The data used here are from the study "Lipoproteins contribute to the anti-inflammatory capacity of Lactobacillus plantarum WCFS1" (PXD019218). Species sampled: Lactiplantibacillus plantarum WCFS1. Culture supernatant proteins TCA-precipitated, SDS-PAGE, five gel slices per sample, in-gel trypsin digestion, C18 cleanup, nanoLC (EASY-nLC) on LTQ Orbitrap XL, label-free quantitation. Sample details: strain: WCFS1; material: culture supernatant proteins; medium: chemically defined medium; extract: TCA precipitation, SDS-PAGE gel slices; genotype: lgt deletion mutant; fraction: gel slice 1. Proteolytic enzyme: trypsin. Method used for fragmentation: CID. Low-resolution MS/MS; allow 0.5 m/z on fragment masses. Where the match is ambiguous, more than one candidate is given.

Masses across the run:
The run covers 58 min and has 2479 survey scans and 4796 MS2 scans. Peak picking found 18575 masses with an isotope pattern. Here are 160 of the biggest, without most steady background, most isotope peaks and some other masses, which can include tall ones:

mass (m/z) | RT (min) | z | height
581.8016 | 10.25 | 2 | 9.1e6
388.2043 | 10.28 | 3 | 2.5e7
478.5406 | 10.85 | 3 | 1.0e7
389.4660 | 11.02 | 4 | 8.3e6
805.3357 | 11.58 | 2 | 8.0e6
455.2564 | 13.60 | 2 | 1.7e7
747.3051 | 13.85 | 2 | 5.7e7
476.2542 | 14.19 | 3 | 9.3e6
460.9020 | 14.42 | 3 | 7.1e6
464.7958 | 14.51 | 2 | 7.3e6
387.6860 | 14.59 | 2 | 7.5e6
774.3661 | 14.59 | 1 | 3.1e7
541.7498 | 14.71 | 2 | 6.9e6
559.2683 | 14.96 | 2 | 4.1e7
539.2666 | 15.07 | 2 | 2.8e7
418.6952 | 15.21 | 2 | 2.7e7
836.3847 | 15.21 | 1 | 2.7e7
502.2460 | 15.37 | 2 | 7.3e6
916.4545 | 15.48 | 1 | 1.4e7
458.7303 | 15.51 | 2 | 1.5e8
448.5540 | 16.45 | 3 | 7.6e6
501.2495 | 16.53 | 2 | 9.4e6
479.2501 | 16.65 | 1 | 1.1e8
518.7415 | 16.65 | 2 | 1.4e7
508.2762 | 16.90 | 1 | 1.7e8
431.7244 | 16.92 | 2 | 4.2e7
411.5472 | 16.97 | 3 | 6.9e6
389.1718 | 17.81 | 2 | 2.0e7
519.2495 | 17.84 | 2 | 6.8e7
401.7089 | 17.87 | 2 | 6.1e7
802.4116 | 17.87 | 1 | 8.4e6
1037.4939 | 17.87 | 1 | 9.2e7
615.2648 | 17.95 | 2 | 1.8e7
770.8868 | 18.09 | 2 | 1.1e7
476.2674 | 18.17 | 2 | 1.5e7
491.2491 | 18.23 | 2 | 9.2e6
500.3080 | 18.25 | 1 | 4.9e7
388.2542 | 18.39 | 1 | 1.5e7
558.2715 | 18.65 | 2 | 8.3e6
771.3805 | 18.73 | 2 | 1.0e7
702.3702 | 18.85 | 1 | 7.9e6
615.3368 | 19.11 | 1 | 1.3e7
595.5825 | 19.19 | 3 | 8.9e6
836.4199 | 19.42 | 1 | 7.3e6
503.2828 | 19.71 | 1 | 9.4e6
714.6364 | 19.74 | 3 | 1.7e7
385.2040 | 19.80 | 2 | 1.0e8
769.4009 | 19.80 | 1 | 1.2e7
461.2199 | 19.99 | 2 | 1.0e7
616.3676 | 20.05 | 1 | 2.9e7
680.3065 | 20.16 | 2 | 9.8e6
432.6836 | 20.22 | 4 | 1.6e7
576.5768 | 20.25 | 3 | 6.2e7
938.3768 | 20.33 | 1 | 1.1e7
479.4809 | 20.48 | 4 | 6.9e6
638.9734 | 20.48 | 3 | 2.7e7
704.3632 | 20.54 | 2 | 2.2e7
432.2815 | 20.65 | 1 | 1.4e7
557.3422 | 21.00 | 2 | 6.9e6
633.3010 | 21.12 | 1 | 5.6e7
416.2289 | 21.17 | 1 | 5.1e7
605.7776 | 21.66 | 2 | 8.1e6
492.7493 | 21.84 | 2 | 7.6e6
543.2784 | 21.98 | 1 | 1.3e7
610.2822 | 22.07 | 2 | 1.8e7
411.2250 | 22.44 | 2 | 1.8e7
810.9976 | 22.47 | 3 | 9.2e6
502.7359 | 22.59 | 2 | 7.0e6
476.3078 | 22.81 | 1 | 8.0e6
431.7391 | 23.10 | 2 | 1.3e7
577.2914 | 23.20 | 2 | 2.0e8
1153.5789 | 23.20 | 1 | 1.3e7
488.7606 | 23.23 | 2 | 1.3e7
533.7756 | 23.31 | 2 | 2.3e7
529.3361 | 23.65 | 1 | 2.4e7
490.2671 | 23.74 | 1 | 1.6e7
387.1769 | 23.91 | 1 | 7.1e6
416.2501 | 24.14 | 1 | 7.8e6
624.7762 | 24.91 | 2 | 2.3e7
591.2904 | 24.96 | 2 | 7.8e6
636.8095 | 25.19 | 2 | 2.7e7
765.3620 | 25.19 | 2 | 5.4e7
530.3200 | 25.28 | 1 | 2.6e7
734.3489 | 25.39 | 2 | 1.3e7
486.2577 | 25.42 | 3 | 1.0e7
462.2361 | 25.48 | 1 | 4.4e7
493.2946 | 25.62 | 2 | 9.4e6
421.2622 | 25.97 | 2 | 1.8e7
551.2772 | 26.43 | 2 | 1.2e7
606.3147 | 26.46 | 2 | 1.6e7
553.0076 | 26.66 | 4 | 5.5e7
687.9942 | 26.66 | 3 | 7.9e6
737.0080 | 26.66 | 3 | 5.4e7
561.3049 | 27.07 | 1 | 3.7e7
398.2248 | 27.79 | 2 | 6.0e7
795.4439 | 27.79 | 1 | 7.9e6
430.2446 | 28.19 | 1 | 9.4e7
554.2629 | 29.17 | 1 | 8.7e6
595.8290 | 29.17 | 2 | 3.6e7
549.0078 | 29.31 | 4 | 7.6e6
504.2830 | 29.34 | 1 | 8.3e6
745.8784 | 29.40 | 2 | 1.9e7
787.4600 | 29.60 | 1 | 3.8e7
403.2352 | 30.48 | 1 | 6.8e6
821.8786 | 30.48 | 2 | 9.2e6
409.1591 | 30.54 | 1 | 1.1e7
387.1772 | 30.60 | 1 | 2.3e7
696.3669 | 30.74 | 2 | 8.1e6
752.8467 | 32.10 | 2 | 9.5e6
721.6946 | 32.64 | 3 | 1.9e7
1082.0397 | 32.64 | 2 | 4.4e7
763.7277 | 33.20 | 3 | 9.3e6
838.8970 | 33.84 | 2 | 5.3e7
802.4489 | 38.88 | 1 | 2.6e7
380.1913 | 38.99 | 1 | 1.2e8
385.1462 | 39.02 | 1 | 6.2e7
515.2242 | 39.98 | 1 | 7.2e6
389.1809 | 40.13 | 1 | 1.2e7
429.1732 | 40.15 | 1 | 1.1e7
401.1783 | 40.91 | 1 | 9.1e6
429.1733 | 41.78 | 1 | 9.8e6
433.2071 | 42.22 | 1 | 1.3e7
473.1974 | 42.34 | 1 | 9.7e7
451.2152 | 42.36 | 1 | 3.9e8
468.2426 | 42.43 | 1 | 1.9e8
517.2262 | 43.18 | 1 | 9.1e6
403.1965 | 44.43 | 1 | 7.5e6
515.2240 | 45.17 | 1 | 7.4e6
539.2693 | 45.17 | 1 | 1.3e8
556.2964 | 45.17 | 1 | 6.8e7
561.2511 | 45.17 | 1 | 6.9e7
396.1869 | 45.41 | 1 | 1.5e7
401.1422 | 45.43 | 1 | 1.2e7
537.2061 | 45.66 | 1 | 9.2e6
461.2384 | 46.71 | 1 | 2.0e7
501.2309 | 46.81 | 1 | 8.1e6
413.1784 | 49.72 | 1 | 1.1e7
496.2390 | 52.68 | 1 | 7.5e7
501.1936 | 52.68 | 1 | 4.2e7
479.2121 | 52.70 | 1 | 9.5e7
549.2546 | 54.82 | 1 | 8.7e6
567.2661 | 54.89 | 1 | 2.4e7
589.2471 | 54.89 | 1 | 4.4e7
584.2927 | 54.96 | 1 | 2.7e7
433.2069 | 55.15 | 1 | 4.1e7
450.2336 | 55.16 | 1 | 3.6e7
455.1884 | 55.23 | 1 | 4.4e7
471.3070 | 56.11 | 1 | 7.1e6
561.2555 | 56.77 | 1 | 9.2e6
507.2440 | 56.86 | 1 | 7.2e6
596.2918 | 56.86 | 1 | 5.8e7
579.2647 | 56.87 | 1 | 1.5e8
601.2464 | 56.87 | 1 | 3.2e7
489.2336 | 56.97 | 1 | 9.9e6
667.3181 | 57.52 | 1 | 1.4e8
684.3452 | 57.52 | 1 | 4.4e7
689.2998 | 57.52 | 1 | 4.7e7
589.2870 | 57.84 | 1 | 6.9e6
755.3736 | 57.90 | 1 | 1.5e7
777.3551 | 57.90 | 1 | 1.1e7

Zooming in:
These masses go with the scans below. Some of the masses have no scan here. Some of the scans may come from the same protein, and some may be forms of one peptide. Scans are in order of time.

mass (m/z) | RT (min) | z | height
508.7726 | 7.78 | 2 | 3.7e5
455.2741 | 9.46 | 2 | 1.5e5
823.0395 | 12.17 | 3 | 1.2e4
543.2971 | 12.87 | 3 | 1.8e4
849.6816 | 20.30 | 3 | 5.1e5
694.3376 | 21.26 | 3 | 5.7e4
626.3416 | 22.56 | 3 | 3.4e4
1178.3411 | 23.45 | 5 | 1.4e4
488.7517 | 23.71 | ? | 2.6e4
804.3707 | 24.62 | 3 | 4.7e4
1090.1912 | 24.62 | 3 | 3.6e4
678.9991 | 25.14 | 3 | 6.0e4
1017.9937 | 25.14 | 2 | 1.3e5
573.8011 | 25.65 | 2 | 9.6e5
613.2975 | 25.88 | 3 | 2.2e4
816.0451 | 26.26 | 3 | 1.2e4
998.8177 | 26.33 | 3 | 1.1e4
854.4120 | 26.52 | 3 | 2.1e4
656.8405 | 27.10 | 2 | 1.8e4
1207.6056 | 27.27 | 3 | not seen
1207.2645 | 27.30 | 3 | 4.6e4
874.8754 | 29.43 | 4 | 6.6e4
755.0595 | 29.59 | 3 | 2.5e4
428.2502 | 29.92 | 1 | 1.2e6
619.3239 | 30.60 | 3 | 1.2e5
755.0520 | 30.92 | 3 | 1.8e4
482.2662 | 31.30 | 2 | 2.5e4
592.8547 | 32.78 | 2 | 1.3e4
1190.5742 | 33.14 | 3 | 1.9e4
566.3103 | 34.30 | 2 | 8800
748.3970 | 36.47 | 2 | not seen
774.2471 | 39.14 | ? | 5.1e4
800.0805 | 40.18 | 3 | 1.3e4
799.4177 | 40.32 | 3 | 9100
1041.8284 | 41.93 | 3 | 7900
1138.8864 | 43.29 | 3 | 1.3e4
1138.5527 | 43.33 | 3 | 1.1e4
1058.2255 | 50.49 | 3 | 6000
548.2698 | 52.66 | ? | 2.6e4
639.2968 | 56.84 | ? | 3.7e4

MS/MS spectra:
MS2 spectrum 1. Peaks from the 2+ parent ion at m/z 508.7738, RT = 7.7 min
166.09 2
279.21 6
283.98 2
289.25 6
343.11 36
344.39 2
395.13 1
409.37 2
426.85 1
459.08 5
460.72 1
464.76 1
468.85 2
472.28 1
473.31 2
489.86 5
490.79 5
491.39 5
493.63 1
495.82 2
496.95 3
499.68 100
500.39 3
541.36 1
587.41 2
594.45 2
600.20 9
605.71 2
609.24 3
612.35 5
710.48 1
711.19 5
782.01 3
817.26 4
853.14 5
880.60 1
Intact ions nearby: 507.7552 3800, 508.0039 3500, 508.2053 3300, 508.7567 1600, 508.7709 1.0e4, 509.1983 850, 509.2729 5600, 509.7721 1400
Explained peaks: 289.25 [y3]; 459.08 [y5]; 499.68 [precursor-H2O^2+]; 587.41 [y6]; 612.35 [b6-NH3]; 711.19 [b7-NH3]; 817.26 [y8]
Best candidate: QATEQAVAAK
Estimated probability: 0.90
Lower-ranked matches: none
Source protein: Cell wall hydrolase/muramidase (acm2, F9URD9)

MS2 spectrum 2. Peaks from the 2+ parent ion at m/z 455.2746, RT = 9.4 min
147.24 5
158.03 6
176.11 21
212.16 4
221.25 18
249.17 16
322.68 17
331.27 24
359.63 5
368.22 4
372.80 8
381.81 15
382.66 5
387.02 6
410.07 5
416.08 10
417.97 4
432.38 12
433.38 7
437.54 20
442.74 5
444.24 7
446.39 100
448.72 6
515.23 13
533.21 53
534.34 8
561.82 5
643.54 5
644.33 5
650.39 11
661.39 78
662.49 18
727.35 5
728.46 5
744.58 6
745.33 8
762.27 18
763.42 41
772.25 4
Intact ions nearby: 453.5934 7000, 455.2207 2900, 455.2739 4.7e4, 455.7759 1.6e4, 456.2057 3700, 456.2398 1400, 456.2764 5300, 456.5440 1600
Explained peaks: 147.24 [y1]; 221.25 [a2]; 249.17 [b2]; 331.27 [y3]; 372.80 [y7-H2O^2+]; 381.81 [y7^2+]; 432.38 [y4]; 446.39 [precursor-H2O^2+]; 515.23 [y5-H2O]; 533.21 [y5]; 534.34 [y5 M+1]; 643.54 [y6-H2O]; 644.33 [y6-NH3]; 650.39 [b6]; 661.39 [y6]; 662.49 [y6 M+1]; 744.58 [y7-H2O]; 763.42 [b7]
Best candidate: FTKTTAIK
Estimated probability: 0.99
Lower-ranked matches: none
Source protein: Cell wall hydrolase/muramidase (acm2, F9URD9)

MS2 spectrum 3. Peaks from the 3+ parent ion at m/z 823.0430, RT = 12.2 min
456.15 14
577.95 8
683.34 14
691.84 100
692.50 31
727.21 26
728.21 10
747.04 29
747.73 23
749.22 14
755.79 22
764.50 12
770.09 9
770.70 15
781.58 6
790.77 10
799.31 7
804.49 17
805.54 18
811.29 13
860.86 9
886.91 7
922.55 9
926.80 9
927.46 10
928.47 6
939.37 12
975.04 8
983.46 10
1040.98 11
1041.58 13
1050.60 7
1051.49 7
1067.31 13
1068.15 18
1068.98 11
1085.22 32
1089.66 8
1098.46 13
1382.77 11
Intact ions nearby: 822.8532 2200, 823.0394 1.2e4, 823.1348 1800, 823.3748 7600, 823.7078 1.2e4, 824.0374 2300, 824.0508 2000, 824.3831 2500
Explained peaks: 691.84 [y13^2+]; 727.21 [y7]; 728.21 [y7 M+1]; 755.79 [y14^2+]; 770.70 [b15^2+ or y22^3+]; 799.31 [y23^3+]; 805.54 [y15^2+]; 811.29 [y8-NH3 or b16-H2O^2+]; 926.80 [y17^2+]; 927.46 [y9]; 928.47 [y9 M+1]; 939.37 [b10-H2O]; 983.46 [y18^2+]; 1040.98 [y19^2+]; 1067.31 [b11-H2O]; 1085.22 [b11]; 1098.46 [y20^2+]; 1382.77 [y13]
Best candidate: ASGGNDNNQVQPDQDVTPTSGTHK
Estimated probability: 0.90
Lower-ranked matches: none
Source protein: Cell wall hydrolase/muramidase (acm2, F9URD9)

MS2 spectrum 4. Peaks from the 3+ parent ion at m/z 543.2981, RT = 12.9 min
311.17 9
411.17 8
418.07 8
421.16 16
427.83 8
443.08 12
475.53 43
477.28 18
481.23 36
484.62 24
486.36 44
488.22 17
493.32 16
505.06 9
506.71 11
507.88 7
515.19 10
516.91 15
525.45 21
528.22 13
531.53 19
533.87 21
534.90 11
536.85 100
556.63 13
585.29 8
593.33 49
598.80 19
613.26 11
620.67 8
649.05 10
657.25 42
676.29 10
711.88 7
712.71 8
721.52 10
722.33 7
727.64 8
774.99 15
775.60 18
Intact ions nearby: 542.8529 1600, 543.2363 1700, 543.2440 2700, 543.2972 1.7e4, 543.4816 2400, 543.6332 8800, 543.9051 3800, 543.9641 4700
Explained peaks: 443.08 [b4]; 481.23 [y13^3+]; 488.22 [y5]; 493.32 [y9^2+]; 536.85 [y10^2+]; 593.33 [y11^2+]; 657.25 [y12^2+]; 721.52 [y13^2+]
Best candidate: ADQQISQQKIAAAQK
Estimated probability: 0.90
Lower-ranked matches: none
Source protein: Lipoprotein (lp_0473, F9UKV7)

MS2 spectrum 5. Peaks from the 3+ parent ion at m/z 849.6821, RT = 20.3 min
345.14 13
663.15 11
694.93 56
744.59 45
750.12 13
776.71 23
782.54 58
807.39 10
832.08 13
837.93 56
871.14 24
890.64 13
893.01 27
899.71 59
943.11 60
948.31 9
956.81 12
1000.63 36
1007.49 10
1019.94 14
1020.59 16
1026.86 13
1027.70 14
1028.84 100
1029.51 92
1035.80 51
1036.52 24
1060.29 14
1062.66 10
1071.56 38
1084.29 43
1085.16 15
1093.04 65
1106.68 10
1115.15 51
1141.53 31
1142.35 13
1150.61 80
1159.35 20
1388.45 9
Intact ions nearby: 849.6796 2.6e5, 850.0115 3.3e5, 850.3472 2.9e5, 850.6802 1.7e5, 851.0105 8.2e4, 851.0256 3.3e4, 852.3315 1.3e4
Explained peaks: no ion series assigned
Best candidate: no reliable match

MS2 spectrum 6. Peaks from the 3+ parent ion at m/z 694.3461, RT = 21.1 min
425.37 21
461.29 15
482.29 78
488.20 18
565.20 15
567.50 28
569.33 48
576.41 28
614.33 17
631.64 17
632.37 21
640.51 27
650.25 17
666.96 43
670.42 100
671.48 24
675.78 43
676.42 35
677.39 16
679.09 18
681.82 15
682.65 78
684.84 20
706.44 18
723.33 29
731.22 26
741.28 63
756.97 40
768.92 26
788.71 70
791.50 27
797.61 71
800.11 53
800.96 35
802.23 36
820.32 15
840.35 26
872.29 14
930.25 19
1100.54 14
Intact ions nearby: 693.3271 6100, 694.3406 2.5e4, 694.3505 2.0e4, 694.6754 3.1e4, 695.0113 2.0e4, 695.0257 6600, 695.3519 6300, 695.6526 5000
Explained peaks: 425.37 [y3]; 482.29 [y4]; 488.20 [b5]; 565.20 [y17^3+]; 567.50 [y11-H2O^2+]; 569.33 [y5]; 576.41 [y11^2+]; 614.33 [b7-H2O]; 632.37 [b7]; 640.51 [y12^2+]; 670.42 [y6]; 671.48 [y6 M+1]; 675.78 [y13^2+]; 706.44 [b15^2+]; 723.33 [y7-H2O]; 731.22 [b8]; 741.28 [y7]; 756.97 [b16^2+]; 768.92 [y15^2+]; 791.50 [b17-H2O^2+]; 797.61 [y16^2+]; 802.23 [b9]; 840.35 [y8]; 872.29 [b19^2+]
Best candidate: SGDEVGSVAKPDVVATSGSYR
Estimated probability: 0.99
Lower-ranked matches: none
Source protein: Cell wall hydrolase/muramidase (acm2, F9URD9)

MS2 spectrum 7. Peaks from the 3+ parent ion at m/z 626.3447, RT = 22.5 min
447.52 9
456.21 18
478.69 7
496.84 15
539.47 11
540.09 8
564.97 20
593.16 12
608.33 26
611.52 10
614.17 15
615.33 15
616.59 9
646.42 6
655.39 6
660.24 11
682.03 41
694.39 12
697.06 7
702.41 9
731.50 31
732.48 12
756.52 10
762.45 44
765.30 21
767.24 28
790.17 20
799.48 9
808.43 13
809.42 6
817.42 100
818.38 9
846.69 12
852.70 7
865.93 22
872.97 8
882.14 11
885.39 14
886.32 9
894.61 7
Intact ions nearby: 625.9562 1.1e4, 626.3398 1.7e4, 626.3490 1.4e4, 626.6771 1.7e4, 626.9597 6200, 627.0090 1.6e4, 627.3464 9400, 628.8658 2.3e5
Explained peaks: 447.52 [y8^2+]; 456.21 [y4]; 496.84 [y9^2+]; 593.16 [y5]; 655.39 [b6]; 694.39 [y6]; 702.41 [b13-H2O^2+]; 765.30 [y7]; 790.17 [y14^2+]; 846.69 [y15^2+]; 865.93 [b16^2+]; 885.39 [b8]; 886.32 [b8 M+1]; 894.61 [y16-H2O^2+]
Best candidate: ANIDKLDDVQATHPVIK
Estimated probability: 0.99
Lower-ranked matches: none
Source protein: Lipoprotein (lp_0473, F9UKV7)

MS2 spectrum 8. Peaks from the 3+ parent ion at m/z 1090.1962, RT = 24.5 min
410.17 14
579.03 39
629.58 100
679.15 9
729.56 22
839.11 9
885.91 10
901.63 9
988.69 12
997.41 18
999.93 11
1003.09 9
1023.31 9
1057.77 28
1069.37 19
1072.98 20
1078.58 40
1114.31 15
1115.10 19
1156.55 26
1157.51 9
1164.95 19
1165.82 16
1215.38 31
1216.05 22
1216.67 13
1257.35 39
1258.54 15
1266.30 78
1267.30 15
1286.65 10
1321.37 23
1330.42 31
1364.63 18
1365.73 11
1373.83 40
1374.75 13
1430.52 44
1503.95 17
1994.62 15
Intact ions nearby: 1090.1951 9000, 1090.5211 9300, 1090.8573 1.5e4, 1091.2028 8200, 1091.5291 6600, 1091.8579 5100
Explained peaks: 410.17 [b3]; 579.03 [y11^2+]; 629.58 [y12^2+]; 679.15 [y13^2+]; 729.56 [y14^2+]; 885.91 [y17^2+]; 901.63 [y8]; 988.69 [y9]; 997.41 [b18-H2O^2+ or y28-NH3^3+]; 999.93 [y19^2+]; 1003.09 [y28^3+]; 1057.77 [y20^2+]; 1114.31 [y21^2+]; 1156.55 [y11]; 1157.51 [y11 M+1]; 1164.95 [y22^2+]; 1215.38 [y23^2+]; 1266.30 [y24^2+]; 1321.37 [y25-H2O^2+]; 1330.42 [y25^2+]; 1364.63 [y26-H2O^2+]; 1373.83 [y26^2+]; 1430.52 [y27^2+]; 1503.95 [y28^2+]
Best candidate: YVM(+15.99)ISQTTTNDNNNQATVTPASGSYKFTAK
Estimated probability: 0.99
Lower-ranked matches: none
Source protein: Cell wall hydrolase/muramidase (acm2, F9URD9)

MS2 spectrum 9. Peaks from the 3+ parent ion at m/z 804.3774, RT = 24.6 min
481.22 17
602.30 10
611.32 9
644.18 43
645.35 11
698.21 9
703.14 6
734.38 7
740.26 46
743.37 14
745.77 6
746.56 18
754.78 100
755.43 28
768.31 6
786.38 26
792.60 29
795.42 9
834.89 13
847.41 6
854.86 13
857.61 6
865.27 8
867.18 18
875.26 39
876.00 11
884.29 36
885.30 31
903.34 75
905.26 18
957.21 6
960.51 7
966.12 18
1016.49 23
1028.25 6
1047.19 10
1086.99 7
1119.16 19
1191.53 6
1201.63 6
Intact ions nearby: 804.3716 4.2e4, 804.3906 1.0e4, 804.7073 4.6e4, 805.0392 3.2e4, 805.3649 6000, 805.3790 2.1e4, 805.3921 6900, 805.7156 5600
Explained peaks: 481.22 [y4]; 602.30 [b7]; 644.18 [y5]; 645.35 [y5 M+1]; 698.21 [b15^2+]; 743.37 [y6]; 745.77 [y14-H2O^2+]; 754.78 [y14^2+]; 786.38 [b9-H2O]; 795.42 [y15-H2O^2+]; 834.89 [b18^2+]; 854.86 [y16^2+]; 875.26 [b19-H2O^2+]; 884.29 [b19^2+]; 903.34 [b10]; 905.26 [y17^2+]; 960.51 [b11]; 966.12 [b20^2+]; 1016.49 [y9]; 1119.16 [y22^2+]; 1201.63 [y11]
Best candidate: SSPATSATTVGSYNAGDTVYYNGK
Estimated probability: 0.90
Lower-ranked matches: none
Source protein: Cell wall hydrolase/muramidase (acm2, F9URD9)

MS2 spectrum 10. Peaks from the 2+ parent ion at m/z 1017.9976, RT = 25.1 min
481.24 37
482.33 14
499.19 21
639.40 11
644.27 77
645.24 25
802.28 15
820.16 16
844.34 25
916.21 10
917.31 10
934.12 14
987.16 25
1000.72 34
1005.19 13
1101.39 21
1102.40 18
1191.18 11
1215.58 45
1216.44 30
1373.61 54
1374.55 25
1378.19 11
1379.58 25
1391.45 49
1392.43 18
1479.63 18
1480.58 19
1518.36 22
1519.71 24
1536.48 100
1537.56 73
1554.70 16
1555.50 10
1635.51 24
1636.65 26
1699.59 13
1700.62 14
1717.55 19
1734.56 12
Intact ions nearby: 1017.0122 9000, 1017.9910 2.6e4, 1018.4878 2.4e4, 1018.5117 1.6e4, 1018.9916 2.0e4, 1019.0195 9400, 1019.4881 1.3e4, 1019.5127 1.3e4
Explained peaks: 481.24 [y4]; 482.33 [y4 M+1]; 499.19 [b5]; 639.40 [b7-H2O]; 644.27 [y5]; 645.24 [y5 M+1]; 802.28 [b8-H2O]; 820.16 [b8]; 844.34 [y7]; 1005.19 [b10]; 1101.39 [y10]; 1102.40 [y10 M+1]; 1215.58 [y11]; 1216.44 [y11 M+1]; 1373.61 [b14-H2O]; 1391.45 [b14]; 1392.43 [b14 M+1]; 1479.63 [y13]; 1480.58 [y13 M+1]; 1519.71 [y14-NH3]; 1536.48 [y14]; 1537.56 [y14 M+1]; 1554.70 [b15]; 1555.50 [b15 M+1]; 1635.51 [y15]; 1636.65 [y15 M+1]; 1699.59 [b16-H2O]; 1700.62 [b16-H2O M+1]; 1717.55 [b16]; 1734.56 [y16]
Best candidate: TAQVVGTYNAGETVYYNGK
Estimated probability: 0.99
Lower-ranked matches: none
Source protein: Cell wall hydrolase/muramidase (acm2, F9URD9)

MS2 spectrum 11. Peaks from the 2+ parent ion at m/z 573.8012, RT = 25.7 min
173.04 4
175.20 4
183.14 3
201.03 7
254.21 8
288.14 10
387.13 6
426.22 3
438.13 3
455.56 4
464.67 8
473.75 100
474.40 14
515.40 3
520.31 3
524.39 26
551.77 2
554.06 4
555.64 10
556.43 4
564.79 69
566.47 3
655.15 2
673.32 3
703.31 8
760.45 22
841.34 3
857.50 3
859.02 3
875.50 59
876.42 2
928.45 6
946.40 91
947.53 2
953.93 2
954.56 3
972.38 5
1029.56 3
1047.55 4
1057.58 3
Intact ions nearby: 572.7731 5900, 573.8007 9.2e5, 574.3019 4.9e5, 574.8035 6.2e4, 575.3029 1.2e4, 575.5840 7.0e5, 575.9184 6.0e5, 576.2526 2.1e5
Explained peaks: 173.04 [a2]; 175.20 [y1]; 183.14 [b2-H2O]; 201.03 [b2]; 254.21 [b3-H2O]; 288.14 [y2]; 387.13 [b4]; 426.22 [b5-H2O]; 473.75 [y8^2+]; 474.40 [y3]; 524.39 [y9^2+]; 564.79 [precursor-H2O^2+]; 655.15 [b7-H2O]; 673.32 [b7]; 703.31 [y5]; 760.45 [y6]; 841.34 [b8-H2O]; 857.50 [y7-H2O]; 875.50 [y7]; 876.42 [y7 M+1]; 928.45 [y8-H2O]; 946.40 [y8]; 947.53 [y8 M+1]; 954.56 [b9-H2O]; 972.38 [b9]; 1029.56 [y9-H2O]; 1047.55 [y9]
Best candidate: VTAN(+0.98)GQTWLR
Estimated probability: 0.99
Lower-ranked matches: none
Source protein: Cell wall hydrolase/muramidase (acm2, F9URD9)

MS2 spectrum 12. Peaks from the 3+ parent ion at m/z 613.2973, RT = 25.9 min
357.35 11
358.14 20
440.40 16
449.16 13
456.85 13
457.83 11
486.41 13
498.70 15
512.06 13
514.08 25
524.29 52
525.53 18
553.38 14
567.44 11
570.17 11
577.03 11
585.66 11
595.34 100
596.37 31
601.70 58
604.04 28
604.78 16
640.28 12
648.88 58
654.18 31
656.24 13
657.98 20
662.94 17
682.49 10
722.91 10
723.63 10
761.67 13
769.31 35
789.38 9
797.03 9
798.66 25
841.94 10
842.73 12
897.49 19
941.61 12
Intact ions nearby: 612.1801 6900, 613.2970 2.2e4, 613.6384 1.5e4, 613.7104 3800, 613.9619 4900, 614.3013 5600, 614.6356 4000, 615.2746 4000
Explained peaks: 498.70 [y9^2+]; 524.29 [y4]; 595.34 [y5]; 596.37 [y5 M+1]; 648.88 [b14-H2O^2+]; 656.24 [b7]; 657.98 [b14^2+]; 662.94 [y13^2+]; 682.49 [y6]; 723.63 [b15^2+]; 769.31 [y7]; 797.03 [b16^2+]; 798.66 [y16^2+]; 897.49 [y8]; 941.61 [b10]
Best candidate: IETAVAADAVQSSAMM(+15.99)AR
Estimated probability: 0.80
Lower-ranked matches: IETAVAADAVQSSAM(+15.99)MAR, 0.20
Source protein: Cell wall hydrolase/muramidase (acm2, F9URD9)

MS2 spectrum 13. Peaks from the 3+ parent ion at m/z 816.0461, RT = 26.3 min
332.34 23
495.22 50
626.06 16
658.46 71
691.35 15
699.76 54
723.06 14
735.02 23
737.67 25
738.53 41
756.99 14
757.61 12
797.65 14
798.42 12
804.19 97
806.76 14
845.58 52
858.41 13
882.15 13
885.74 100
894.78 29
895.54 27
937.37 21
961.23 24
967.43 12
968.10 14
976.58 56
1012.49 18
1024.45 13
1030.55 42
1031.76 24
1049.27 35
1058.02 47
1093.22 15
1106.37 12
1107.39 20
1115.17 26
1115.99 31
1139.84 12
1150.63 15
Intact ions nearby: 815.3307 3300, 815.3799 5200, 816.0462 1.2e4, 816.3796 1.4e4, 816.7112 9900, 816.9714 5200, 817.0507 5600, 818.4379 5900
Explained peaks: 332.34 [y3]; 495.22 [y4]; 658.46 [y5]; 699.76 [b15-H2O^2+]; 737.67 [b16^2+]; 757.61 [y6]; 845.58 [b18^2+]; 858.41 [y7]; 894.78 [b19^2+]; 937.37 [b10]; 967.43 [b20-H2O^2+]; 976.58 [b20^2+]; 1012.49 [y9-H2O]; 1030.55 [y9]; 1049.27 [b21-H2O^2+]; 1058.02 [b21^2+]; 1115.17 [b22^2+]; 1115.99 [y22^2+]; 1150.63 [b23^2+]
Best candidate: NTPAGNAPS(+27.99)VGTYSAGDTVYYNAK
Estimated probability: 0.30
Lower-ranked matches: NTPAGNAPSVGTYS(+27.99)AGDTVYYNAK, 0.05; none of these, 0.65
Source protein: Cell wall hydrolase/muramidase (acm2, F9URD9), if the peptide is right

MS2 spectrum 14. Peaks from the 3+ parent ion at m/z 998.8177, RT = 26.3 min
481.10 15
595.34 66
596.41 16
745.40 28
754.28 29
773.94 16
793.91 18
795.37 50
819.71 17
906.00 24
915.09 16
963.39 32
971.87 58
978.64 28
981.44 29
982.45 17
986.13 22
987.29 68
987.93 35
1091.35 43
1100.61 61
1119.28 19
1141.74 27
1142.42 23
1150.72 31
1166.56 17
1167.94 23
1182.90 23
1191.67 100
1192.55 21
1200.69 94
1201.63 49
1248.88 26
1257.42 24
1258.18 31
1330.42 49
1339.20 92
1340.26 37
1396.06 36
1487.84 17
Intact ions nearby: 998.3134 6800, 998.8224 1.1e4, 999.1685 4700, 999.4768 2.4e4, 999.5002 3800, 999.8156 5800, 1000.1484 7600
Explained peaks: 481.10 [y4]; 595.34 [y5]; 596.41 [y5 M+1]; 745.40 [b15-H2O^2+]; 754.28 [b15^2+]; 773.94 [b16-H2O^2+]; 793.91 [y15^2+]; 795.37 [y7]; 906.00 [b18-H2O^2+]; 915.09 [b18^2+]; 971.87 [b19^2+]; 981.44 [y9]; 982.45 [y9 M+1]; 987.29 [y19^2+]; 1100.61 [b22^2+]; 1142.42 [b23-H2O^2+ or b23-NH3^2+]; 1150.72 [b23^2+]; 1166.56 [y11]; 1191.67 [b24-H2O^2+]; 1200.69 [b24^2+]; 1257.42 [b25^2+]; 1339.20 [b26^2+]; 1396.06 [b27^2+]; 1487.84 [y14]
Best candidate: TTTIHNAPDATS(+27.99)AVVGTYNAGETVNYNGK
Estimated probability: 0.20
Lower-ranked matches: TTTIHNAPDAT(+27.99)SAVVGTYNAGETVNYNGK, 0.05; none of these, 0.75
Source protein: Cell wall hydrolase/muramidase (acm2, F9URD9), if the peptide is right

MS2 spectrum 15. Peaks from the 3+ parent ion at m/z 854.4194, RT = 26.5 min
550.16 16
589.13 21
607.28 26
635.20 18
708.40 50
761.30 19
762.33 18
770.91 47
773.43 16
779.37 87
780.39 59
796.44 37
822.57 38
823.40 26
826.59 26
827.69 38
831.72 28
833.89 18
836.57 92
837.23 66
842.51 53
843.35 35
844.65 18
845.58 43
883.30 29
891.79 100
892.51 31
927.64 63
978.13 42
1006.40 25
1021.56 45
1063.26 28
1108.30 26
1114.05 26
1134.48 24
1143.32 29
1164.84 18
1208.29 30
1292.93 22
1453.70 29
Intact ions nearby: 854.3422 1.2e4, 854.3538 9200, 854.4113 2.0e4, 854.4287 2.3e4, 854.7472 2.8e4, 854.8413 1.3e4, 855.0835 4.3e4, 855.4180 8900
Explained peaks: 550.16 [y5]; 607.28 [y6]; 635.20 [b11^2+]; 708.40 [y7]; 761.30 [y8-H2O]; 770.91 [b14^2+]; 779.37 [y8]; 891.79 [b17^2+]; 927.64 [b18^2+]; 978.13 [b19^2+]; 1006.40 [b20^2+]; 1021.56 [y11]; 1108.30 [y12]; 1114.05 [b22^2+]; 1143.32 [y23^2+]; 1164.84 [b23^2+]; 1208.29 [b24^2+]; 1453.70 [b13]
Best candidate: YLSYSGAQHYVAISGNAATGNTTSK
Estimated probability: 0.99
Lower-ranked matches: none
Source protein: Cell wall hydrolase/muramidase (acm2, F9URD9)

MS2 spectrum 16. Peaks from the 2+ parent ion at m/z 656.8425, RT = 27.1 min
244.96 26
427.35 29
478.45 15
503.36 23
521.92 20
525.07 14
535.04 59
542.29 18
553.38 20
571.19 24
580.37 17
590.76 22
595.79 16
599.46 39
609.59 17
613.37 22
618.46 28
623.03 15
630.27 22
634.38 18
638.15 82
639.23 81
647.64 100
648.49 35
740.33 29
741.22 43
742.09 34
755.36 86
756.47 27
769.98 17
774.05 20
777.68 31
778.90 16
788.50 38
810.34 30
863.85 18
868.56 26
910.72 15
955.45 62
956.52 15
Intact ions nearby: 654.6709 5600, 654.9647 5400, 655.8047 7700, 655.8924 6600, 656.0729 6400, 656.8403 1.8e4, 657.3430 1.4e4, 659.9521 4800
Explained peaks: 244.96 [b2]; 427.35 [b4-H2O]; 478.45 [y9^2+]; 503.36 [y5]; 535.04 [y10^2+]; 599.46 [y11^2+]; 618.46 [y6]; 647.64 [precursor-H2O^2+]; 755.36 [y7]; 756.47 [y7 M+1]; 810.34 [b7]; 868.56 [y8]; 955.45 [y9]; 956.52 [y9 M+1]
Best candidate: DELSIHDLATAK
Estimated probability: 0.99
Lower-ranked matches: none
Source protein: Lipoprotein (lp_0473, F9UKV7)

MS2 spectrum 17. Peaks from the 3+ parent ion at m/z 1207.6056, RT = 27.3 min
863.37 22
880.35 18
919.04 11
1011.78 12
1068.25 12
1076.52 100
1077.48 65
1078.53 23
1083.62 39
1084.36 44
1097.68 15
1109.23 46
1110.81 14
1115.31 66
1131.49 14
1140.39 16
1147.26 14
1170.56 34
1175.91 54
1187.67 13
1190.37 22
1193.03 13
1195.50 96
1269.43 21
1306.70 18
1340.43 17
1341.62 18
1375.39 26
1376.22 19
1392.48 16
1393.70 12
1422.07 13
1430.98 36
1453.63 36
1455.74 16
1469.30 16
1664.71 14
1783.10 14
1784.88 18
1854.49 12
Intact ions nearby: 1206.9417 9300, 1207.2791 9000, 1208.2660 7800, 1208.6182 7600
Explained peaks: 863.37 [y8-NH3]; 880.35 [y8]; 1011.78 [y20^2+]; 1076.52 [y10]; 1077.48 [y10 M+1]; 1083.62 [y22^2+]; 1140.39 [y23^2+]; 1170.56 [b10]; 1175.91 [y24^2+]; 1269.43 [b11]; 1306.70 [y26^2+]; 1340.43 [b12]; 1375.39 [y27^2+]; 1392.48 [y13]; 1453.63 [b13]; 1664.71 [y16]
Best candidate: YLSYSGAQHYVAISGNAATGNTTSKPVTNSQGAFR isolated at M+2
Estimated probability: 0.85
Lower-ranked matches: none of these, 0.15
Source protein: Cell wall hydrolase/muramidase (acm2, F9URD9)

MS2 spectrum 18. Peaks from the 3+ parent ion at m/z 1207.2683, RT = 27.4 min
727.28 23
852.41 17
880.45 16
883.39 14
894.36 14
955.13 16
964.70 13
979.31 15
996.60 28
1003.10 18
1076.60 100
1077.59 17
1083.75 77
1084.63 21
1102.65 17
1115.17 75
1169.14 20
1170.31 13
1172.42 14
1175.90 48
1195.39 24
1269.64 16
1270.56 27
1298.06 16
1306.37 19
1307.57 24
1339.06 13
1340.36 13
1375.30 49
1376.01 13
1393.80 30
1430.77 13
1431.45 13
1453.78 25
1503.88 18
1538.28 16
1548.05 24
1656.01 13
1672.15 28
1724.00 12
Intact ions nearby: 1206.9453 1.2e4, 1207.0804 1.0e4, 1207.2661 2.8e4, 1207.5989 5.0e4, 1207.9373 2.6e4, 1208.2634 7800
Explained peaks: 727.28 [b13^2+]; 852.41 [b8-H2O]; 880.45 [y8]; 1076.60 [y10]; 1077.59 [y10 M+1]; 1083.75 [y22^2+]; 1115.17 [y33^3+]; 1175.90 [y24^2+]; 1269.64 [b11]; 1375.30 [y27^2+]; 1453.78 [b13]; 1672.15 [y33^2+]
Best candidate: YLSYSGAQHYVAISGNAATGNTTSKPVTNSQGAFR isolated at M+1
Estimated probability: 0.65
Lower-ranked matches: YLSYSGAQHYVAISGN(+0.98)AATGNTTSKPVTNSQGAFR, 0.10; YLSYSGAQHYVAISGNAATGN(+0.98)TTSKPVTNSQGAFR, 0.05; none of these, 0.20
Source protein: Cell wall hydrolase/muramidase (acm2, F9URD9)

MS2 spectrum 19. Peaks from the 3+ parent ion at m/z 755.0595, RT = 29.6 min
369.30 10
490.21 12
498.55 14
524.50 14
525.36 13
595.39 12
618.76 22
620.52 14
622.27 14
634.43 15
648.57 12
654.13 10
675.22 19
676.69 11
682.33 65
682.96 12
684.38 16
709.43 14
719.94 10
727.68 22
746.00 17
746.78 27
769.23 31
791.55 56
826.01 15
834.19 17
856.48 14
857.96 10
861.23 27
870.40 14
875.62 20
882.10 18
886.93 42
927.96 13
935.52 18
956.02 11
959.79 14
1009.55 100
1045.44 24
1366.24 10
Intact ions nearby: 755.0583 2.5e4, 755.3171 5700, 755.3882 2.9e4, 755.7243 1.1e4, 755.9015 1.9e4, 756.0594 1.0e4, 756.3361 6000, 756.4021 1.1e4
Explained peaks: 595.39 [y5]; 634.43 [b13^2+]; 682.33 [y6]; 684.38 [b14^2+]; 769.23 [y7]; 791.55 [b16^2+]; 826.01 [b17-H2O^2+]; 870.40 [b18^2+]; 1009.55 [b20^2+]; 1045.44 [b21^2+]
Best candidate: ISPKIETAVAADAVQSSAMM(+15.99)AR
Estimated probability: 0.55
Lower-ranked matches: ISPKIETAVAADAVQSSAM(+15.99)MAR, 0.35
Source protein: Cell wall hydrolase/muramidase (acm2, F9URD9)

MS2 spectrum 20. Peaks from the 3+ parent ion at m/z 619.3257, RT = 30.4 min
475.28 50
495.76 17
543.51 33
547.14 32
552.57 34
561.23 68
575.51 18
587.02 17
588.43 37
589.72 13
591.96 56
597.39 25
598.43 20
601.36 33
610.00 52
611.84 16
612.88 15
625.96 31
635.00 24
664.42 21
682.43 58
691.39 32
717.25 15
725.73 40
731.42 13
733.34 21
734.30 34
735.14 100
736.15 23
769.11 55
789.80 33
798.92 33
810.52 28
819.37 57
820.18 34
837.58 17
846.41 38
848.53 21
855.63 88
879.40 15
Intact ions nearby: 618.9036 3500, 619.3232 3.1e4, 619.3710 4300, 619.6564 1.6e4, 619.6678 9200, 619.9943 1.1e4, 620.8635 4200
Explained peaks: 475.28 [y4]; 495.76 [b9-H2O^2+]; 561.23 [b10^2+]; 588.43 [y5]; 635.00 [b11^2+]; 664.42 [b6]; 691.39 [b12^2+]; 733.34 [b7-H2O]; 798.92 [b14^2+]; 848.53 [y7]; 855.63 [b15^2+]; 879.40 [b8]
Best candidate: STRAM(+15.99)TSQEIFLSQIK
Estimated probability: 0.99
Lower-ranked matches: none
Source protein: Cell wall hydrolase/muramidase (acm2, F9URD9)

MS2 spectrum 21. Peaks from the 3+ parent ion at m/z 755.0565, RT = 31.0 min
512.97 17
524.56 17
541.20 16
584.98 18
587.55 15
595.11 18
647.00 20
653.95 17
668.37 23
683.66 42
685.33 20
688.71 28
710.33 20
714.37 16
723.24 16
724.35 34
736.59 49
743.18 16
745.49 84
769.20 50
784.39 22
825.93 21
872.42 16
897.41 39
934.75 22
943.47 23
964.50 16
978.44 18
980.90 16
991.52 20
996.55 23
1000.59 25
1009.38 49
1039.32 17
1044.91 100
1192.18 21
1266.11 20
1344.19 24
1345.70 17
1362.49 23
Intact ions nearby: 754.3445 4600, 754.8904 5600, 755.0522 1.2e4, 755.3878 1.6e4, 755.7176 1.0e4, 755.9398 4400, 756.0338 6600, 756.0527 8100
Explained peaks: 541.20 [b11^2+]; 595.11 [y5]; 653.95 [y13-H2O^2+]; 668.37 [b6]; 683.66 [b14^2+]; 769.20 [y7]; 825.93 [b17-H2O^2+]; 897.41 [y8]; 978.44 [y9-H2O]; 996.55 [y9]; 1000.59 [b20-H2O^2+]; 1009.38 [b20^2+]; 1044.91 [b21^2+]
Best candidate: ISPKIETAVAADAVQSSAM(+15.99)MAR
Estimated probability: 0.50
Lower-ranked matches: ISPKIETAVAADAVQSSAMM(+15.99)AR, 0.40
Source protein: Cell wall hydrolase/muramidase (acm2, F9URD9)

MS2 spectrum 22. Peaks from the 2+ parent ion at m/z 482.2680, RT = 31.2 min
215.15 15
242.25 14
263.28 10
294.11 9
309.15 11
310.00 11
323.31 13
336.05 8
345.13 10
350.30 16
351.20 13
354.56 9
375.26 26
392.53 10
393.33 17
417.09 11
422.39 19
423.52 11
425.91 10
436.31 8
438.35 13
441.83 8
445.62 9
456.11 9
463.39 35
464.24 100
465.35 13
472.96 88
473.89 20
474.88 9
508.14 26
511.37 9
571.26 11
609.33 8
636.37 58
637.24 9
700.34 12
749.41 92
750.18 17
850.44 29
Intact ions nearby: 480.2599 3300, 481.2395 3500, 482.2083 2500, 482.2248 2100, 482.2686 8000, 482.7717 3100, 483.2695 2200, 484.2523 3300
Explained peaks: 215.15 [b2]; 375.26 [y3-H2O or y6^2+]; 393.33 [y3]; 425.91 [y7^2+]; 438.35 [b4-H2O]; 456.11 [b4]; 472.96 [precursor-H2O^2+]; 508.14 [y4]; 571.26 [b5]; 636.37 [y5]; 637.24 [y5 M+1]; 749.41 [y6]; 850.44 [y7]
Best candidate: ITIQDAFR
Estimated probability: 0.99
Lower-ranked matches: none
Source protein: Cell wall hydrolase/muramidase (acm2, F9URD9)

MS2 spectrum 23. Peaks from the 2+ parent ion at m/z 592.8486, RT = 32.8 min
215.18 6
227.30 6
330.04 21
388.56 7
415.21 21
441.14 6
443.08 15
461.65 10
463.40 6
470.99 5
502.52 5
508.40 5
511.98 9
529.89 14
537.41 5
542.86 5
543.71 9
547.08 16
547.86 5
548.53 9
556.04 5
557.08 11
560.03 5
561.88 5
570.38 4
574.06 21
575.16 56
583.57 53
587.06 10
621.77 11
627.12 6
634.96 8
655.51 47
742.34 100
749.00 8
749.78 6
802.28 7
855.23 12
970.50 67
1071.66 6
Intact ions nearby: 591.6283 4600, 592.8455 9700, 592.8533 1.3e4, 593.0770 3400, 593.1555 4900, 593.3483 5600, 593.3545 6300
Explained peaks: 215.18 [b2]; 330.04 [b3]; 415.21 [a4]; 443.08 [b4]; 511.98 [b5-H2O]; 583.57 [precursor-H2O^2+]; 627.12 [b6]; 655.51 [y6]; 742.34 [y7]; 855.23 [y8]; 970.50 [y9]; 1071.66 [y10]
Best candidate: ITDISPLANLK
Estimated probability: 0.95
Lower-ranked matches: none
Source protein: Mucus-binding protein, LPXTG-motif cell wall anchor (lp_0946, F9UME2)

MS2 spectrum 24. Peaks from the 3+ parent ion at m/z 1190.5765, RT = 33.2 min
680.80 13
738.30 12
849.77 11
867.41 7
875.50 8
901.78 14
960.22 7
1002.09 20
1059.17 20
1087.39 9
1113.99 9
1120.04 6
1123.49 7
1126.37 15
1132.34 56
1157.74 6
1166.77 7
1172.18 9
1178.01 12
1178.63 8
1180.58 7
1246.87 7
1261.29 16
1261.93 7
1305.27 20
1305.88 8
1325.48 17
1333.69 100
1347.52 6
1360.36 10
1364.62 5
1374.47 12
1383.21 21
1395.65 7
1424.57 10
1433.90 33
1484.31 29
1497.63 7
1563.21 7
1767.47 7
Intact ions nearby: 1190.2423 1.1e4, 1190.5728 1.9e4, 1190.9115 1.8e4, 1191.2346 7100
Explained peaks: 680.80 [y12^2+]; 738.30 [y13^2+]; 901.78 [y15^2+]; 960.22 [b11]; 1059.17 [y18^2+]; 1087.39 [y19^2+]; 1113.99 [y20-H2O^2+]; 1123.49 [y20^2+]; 1132.34 [y32^3+]; 1157.74 [y10-H2O]; 1261.93 [y22^2+]; 1305.27 [y23^2+]; 1333.69 [y24^2+]; 1374.47 [y25-H2O^2+ or y25-NH3^2+]; 1383.21 [y25^2+]; 1395.65 [b15]; 1433.90 [y26^2+ or b29^2+]; 1484.31 [y27^2+]; 1497.63 [b30^2+]; 1563.21 [y29^2+]
Best candidate: SSPATSATTVGSYNAGDTVYYN(+0.98)GKVTTNGQTWLR isolated at M+1
Estimated probability: 0.90
Lower-ranked matches: none
Source protein: Cell wall hydrolase/muramidase (acm2, F9URD9)

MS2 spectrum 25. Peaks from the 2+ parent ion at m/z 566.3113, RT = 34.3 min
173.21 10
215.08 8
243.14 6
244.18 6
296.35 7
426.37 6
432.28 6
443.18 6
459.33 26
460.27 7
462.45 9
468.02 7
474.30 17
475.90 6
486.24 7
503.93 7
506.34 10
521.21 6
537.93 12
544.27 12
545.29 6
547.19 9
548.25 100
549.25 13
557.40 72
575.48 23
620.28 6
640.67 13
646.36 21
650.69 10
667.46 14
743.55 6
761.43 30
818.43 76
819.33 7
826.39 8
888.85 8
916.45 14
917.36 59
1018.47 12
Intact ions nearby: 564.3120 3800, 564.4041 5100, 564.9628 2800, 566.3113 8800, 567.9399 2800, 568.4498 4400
Explained peaks: 215.08 [b2]; 296.35 [b3-H2O]; 459.33 [y8^2+]; 474.30 [y3]; 486.24 [b5]; 575.48 [y4]; 646.36 [y5]; 743.55 [y6-H2O]; 761.43 [y6]; 818.43 [y7]; 819.33 [y7 M+1]; 826.39 [b8-H2O]; 917.36 [y8]; 1018.47 [y9]
Best candidate: LTVGN(+0.98)ATWLR
Estimated probability: 0.99
Lower-ranked matches: none
Source protein: Cell wall hydrolase/muramidase (acm2, F9URD9)

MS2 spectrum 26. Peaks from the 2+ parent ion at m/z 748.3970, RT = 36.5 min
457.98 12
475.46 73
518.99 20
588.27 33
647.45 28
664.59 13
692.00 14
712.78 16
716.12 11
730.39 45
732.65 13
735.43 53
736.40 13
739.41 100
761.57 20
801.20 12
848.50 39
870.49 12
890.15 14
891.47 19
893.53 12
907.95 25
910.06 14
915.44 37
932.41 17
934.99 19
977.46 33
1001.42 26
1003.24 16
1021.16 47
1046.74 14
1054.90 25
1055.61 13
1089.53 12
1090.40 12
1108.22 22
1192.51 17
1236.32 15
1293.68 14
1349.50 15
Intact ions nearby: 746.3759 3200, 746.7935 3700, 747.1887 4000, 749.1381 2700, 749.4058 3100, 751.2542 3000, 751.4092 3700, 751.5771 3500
Compared with scan 20, this peptide measures about 360.18 Da lighter. The peaks in common include that scan's y4, y5 and y7. Moved by the same mass: scan 20's b8 to 518.99 (b5 here).
Explained peaks: 475.46 [y4]; 518.99 [b5]; 588.27 [y5]; 647.45 [y11^2+]; 712.78 [y12^2+]; 735.43 [y6]; 736.40 [y6 M+1]; 739.41 [precursor-H2O^2+]; 848.50 [y7]; 890.15 [b8-H2O]; 977.46 [y8]; 1003.24 [b9-H2O]; 1021.16 [b9]; 1108.22 [b10]; 1192.51 [y10]; 1236.32 [b11]; 1293.68 [y11]; 1349.50 [b12]
Best candidate: AMTSQEIFLSQIK
Estimated probability: 0.99
Lower-ranked matches: none
Source protein: Cell wall hydrolase/muramidase (acm2, F9URD9)

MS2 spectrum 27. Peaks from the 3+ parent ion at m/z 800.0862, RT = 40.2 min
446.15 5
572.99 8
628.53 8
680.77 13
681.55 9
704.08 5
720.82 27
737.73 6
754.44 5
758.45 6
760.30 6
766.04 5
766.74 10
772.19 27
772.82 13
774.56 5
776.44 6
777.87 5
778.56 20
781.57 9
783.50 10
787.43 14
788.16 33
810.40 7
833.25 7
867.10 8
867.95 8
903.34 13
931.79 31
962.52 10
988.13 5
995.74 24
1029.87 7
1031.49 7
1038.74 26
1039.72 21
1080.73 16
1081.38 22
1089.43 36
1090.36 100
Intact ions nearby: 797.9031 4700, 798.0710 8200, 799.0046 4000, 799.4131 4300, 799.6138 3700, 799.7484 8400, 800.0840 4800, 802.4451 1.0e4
Explained peaks: 572.99 [y11^2+]; 680.77 [y13^2+]; 758.45 [y7-NH3]; 760.30 [b7-NH3]; 810.40 [y15^2+]; 867.10 [y16^2+]; 903.34 [y9 or b17^2+]; 931.79 [y17^2+]; 995.74 [y18^2+]; 1031.49 [y10]; 1080.73 [y20-H2O^2+]; 1089.43 [y20^2+]
Best candidate: AM(+15.99)TSQEIFLSQIKAGAISGWNK isolated at M+2
Estimated probability: 0.85
Lower-ranked matches: AM(+15.99)TSQ(+0.98)EIFLSQIKAGAISGWNK isolated at M+1, 0.10
Source protein: Cell wall hydrolase/muramidase (acm2, F9URD9)

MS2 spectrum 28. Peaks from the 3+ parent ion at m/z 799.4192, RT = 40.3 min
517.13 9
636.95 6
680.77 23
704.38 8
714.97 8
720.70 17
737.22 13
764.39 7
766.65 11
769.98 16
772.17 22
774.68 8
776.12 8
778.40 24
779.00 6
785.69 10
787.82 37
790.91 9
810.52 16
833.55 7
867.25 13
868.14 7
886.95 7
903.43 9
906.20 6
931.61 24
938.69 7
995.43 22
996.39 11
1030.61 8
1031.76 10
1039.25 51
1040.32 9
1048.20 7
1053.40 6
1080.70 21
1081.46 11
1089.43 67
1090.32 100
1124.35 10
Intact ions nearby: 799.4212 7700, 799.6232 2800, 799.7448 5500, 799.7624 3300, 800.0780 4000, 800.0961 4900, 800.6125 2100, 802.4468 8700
Explained peaks: 517.13 [b5-H2O]; 636.95 [y12^2+]; 680.77 [y13^2+]; 704.38 [y6]; 737.22 [y14^2+]; 810.52 [y15^2+]; 867.25 [y16^2+]; 903.43 [y9]; 931.61 [y17^2+]; 995.43 [y18^2+]; 1031.76 [y10]; 1039.25 [y19^2+]; 1080.70 [y20-H2O^2+]; 1089.43 [y20^2+]; 1124.35 [b10]
Best candidate: AM(+15.99)TSQEIFLSQIKAGAISGWNK
Estimated probability: 0.99
Lower-ranked matches: none
Source protein: Cell wall hydrolase/muramidase (acm2, F9URD9)

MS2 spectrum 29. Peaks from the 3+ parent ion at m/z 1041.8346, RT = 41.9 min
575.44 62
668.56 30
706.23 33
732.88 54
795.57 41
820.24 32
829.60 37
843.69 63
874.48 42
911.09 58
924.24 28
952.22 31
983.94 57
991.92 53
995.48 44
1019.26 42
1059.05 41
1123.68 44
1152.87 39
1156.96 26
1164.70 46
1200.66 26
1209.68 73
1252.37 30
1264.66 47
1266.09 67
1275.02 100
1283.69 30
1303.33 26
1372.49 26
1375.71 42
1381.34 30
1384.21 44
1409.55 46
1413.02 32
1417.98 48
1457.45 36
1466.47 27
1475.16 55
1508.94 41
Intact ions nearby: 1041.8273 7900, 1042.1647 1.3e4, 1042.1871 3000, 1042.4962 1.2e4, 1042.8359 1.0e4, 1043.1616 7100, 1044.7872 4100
Explained peaks: 575.44 [y4]; 795.57 [y6]; 829.60 [y14^2+]; 911.09 [y15^2+]; 924.24 [y7]; 995.48 [y8]; 1123.68 [y9]; 1152.87 [y20^2+]; 1200.66 [y21-H2O^2+]; 1209.68 [y21^2+]; 1275.02 [b24^2+]; 1384.21 [y24^2+]; 1466.47 [b27-H2O^2+]; 1475.16 [b27^2+]
Best candidate: ASVVGEYNPGETVYYNGTVQAEGYTWLR
Estimated probability: 0.90
Lower-ranked matches: none
Source protein: Cell wall hydrolase/muramidase (acm2, F9URD9)

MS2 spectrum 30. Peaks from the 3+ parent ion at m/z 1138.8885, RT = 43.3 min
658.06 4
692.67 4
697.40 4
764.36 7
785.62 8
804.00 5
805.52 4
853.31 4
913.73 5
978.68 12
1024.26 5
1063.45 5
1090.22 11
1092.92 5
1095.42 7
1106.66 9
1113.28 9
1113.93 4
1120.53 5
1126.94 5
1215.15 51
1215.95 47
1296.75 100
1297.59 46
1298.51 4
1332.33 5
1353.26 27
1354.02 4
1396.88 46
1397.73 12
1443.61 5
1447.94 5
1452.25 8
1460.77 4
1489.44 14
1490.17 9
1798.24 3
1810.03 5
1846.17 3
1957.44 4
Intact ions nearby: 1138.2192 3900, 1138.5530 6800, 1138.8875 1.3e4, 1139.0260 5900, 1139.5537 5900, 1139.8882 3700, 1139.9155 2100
Explained peaks: 764.36 [y6]; 978.68 [y8 or y16^2+]; 1090.22 [y27^3+]; 1092.92 [y18^2+]; 1113.28 [y28-H2O^3+ or b10-H2O]; 1215.15 [y20^2+]; 1296.75 [y21^2+]; 1353.26 [y22^2+]; 1396.88 [y23^2+]; 1460.77 [y24^2+]; 1489.44 [y25^2+]
Best candidate: GSYQGQSIYFPTQEWNGSQYITIQDAFRK isolated at M+2
Estimated probability: 0.85
Lower-ranked matches: none of these, 0.15
Source protein: Cell wall hydrolase/muramidase (acm2, F9URD9)

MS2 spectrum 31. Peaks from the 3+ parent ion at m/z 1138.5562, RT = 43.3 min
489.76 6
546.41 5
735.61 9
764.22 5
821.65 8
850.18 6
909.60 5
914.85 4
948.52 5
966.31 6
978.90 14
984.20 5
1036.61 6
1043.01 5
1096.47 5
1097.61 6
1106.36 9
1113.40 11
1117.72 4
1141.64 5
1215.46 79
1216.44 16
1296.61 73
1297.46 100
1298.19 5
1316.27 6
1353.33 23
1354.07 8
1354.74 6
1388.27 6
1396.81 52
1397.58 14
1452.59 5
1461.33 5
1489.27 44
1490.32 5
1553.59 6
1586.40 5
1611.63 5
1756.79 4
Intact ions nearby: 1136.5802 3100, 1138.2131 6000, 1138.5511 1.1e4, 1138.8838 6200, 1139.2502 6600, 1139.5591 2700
Explained peaks: 489.76 [y8^2+]; 546.41 [y9^2+]; 735.61 [y12^2+]; 966.31 [b9-H2O]; 978.90 [y16^2+]; 1043.01 [y17^2+]; 1113.40 [b10-H2O or y28-H2O^3+]; 1141.64 [y19^2+]; 1215.46 [y20^2+]; 1296.61 [y21^2+]; 1316.27 [b23-H2O^2+]; 1353.33 [y22^2+]; 1396.81 [y23^2+]; 1489.27 [y25^2+]; 1553.59 [y26^2+]
Best candidate: GSYQGQSIYFPTQEWNGSQYITIQDAFRK isolated at M+1
Estimated probability: 0.80
Lower-ranked matches: none of these, 0.20
Source protein: Cell wall hydrolase/muramidase (acm2, F9URD9), if the peptide is right

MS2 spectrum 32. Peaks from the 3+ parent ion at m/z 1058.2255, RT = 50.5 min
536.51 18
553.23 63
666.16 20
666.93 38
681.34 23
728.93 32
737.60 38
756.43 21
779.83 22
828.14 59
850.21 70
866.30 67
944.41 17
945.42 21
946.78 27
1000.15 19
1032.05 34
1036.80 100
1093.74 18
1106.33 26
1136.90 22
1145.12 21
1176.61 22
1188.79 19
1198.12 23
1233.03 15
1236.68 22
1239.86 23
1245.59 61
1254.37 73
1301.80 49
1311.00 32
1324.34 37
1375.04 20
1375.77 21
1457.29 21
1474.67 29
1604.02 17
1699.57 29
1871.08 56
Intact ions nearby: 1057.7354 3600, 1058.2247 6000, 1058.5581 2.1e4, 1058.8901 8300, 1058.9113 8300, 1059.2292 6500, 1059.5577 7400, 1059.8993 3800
Explained peaks: 553.23 [y4]; 666.16 [y5]; 728.93 [b14-H2O^2+]; 737.60 [b14^2+]; 828.14 [b16-H2O^2+]; 850.21 [y15^2+]; 866.30 [y7]; 945.42 [b18-NH3^2+ or b18-H2O^2+]; 1032.05 [b20-H2O^2+]; 1145.12 [b22-H2O^2+]; 1188.79 [b23-H2O^2+]; 1254.37 [b24^2+]; 1301.80 [b25-H2O^2+]; 1311.00 [b25^2+]; 1375.04 [b26^2+]; 1474.67 [b14]; 1871.08 [y17]
Best candidate: RVASLLQQDGYATAPTYASSLISIIEYNK
Estimated probability: 0.90
Lower-ranked matches: none
Source protein: Cell wall hydrolase/muramidase (acm2, F9URD9)

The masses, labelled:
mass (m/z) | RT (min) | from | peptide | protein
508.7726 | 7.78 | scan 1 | QATEQAVAAK | acm2
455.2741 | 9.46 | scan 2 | FTKTTAIK | acm2
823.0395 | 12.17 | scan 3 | ASGGNDNNQVQPDQDVTPTSGTHK | acm2
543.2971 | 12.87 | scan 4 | ADQQISQQKIAAAQK | Lipoprotein (F9UKV7)
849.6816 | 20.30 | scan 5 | unassigned | -
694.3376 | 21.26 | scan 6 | SGDEVGSVAKPDVVATSGSYR | acm2
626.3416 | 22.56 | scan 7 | ANIDKLDDVQATHPVIK | Lipoprotein (F9UKV7)
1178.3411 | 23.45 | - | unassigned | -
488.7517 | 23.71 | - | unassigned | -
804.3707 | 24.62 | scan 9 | SSPATSATTVGSYNAGDTVYYNGK | acm2
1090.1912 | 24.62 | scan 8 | YVM(+15.99)ISQTTTNDNNNQATVTPASGSYKFTAK | acm2
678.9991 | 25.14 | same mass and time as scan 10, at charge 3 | TAQVVGTYNAGETVYYNGK | acm2
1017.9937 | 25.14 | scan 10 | TAQVVGTYNAGETVYYNGK | acm2
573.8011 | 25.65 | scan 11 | VTAN(+0.98)GQTWLR | acm2
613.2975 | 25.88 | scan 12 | IETAVAADAVQSSAMM(+15.99)AR (site uncertain) | acm2
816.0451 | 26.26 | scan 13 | NTPAGNAPS(+27.99)VGTYSAGDTVYYNAK (only a guess) | acm2, if the peptide is right
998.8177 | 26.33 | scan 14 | TTTIHNAPDATS(+27.99)AVVGTYNAGETVNYNGK (only a guess) | acm2, if the peptide is right
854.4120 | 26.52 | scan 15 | YLSYSGAQHYVAISGNAATGNTTSK | acm2
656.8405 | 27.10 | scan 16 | DELSIHDLATAK | Lipoprotein (F9UKV7)
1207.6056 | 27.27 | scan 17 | YLSYSGAQHYVAISGNAATGNTTSKPVTNSQGAFR isolated at M+2 | acm2
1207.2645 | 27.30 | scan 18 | YLSYSGAQHYVAISGNAATGNTTSKPVTNSQGAFR isolated at M+1 (modification uncertain) | acm2
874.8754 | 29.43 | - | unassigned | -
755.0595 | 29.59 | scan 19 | ISPKIETAVAADAVQSSAMM(+15.99)AR (site uncertain) | acm2
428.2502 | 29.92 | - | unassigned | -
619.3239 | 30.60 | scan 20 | STRAM(+15.99)TSQEIFLSQIK | acm2
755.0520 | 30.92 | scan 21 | ISPKIETAVAADAVQSSAM(+15.99)MAR (site uncertain) | acm2
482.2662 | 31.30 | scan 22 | ITIQDAFR | acm2
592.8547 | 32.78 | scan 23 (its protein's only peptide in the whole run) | ITDISPLANLK | Mucus-binding protein, LPXTG-motif cell wall anchor (F9UME2) (rests on one peptide)
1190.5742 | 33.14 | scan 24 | SSPATSATTVGSYNAGDTVYYN(+0.98)GKVTTNGQTWLR isolated at M+1 | acm2
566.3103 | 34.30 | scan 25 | LTVGN(+0.98)ATWLR | acm2
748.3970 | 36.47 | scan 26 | AMTSQEIFLSQIK | acm2
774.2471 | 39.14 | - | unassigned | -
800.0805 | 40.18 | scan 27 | AM(+15.99)TSQEIFLSQIKAGAISGWNK isolated at M+2 | acm2
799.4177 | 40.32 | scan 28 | AM(+15.99)TSQEIFLSQIKAGAISGWNK | acm2
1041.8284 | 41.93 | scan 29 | ASVVGEYNPGETVYYNGTVQAEGYTWLR | acm2
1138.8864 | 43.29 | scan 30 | GSYQGQSIYFPTQEWNGSQYITIQDAFRK isolated at M+2 | acm2
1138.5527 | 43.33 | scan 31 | GSYQGQSIYFPTQEWNGSQYITIQDAFRK isolated at M+1 (uncertain) | acm2, if the peptide is right
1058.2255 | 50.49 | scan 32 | RVASLLQQDGYATAPTYASSLISIIEYNK | acm2
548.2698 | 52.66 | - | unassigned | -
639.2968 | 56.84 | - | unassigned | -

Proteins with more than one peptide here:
- Scans 1, 2, 3, 6, 8, 9, 10, 11, 12, 15, 17, 18, 19, 20, 21, 22, 24, 25, 26, 27, 28, 29, 30 and 32: 21 peptides of Cell wall hydrolase/muramidase (acm2, F9URD9). These scans cover residues 205-261, 296-324, 356-384, 397-420, 453-462, 472-501, 511-529, 553-615, 683-727 and 742-769 of its 785 residues. Scans 13, 14 and 31 may belong here too.
- Scans 4, 7 and 16: 3 peptides of Lipoprotein (lp_0473, F9UKV7). These scans cover residues 52-66 and 147-175 of its 328 residues.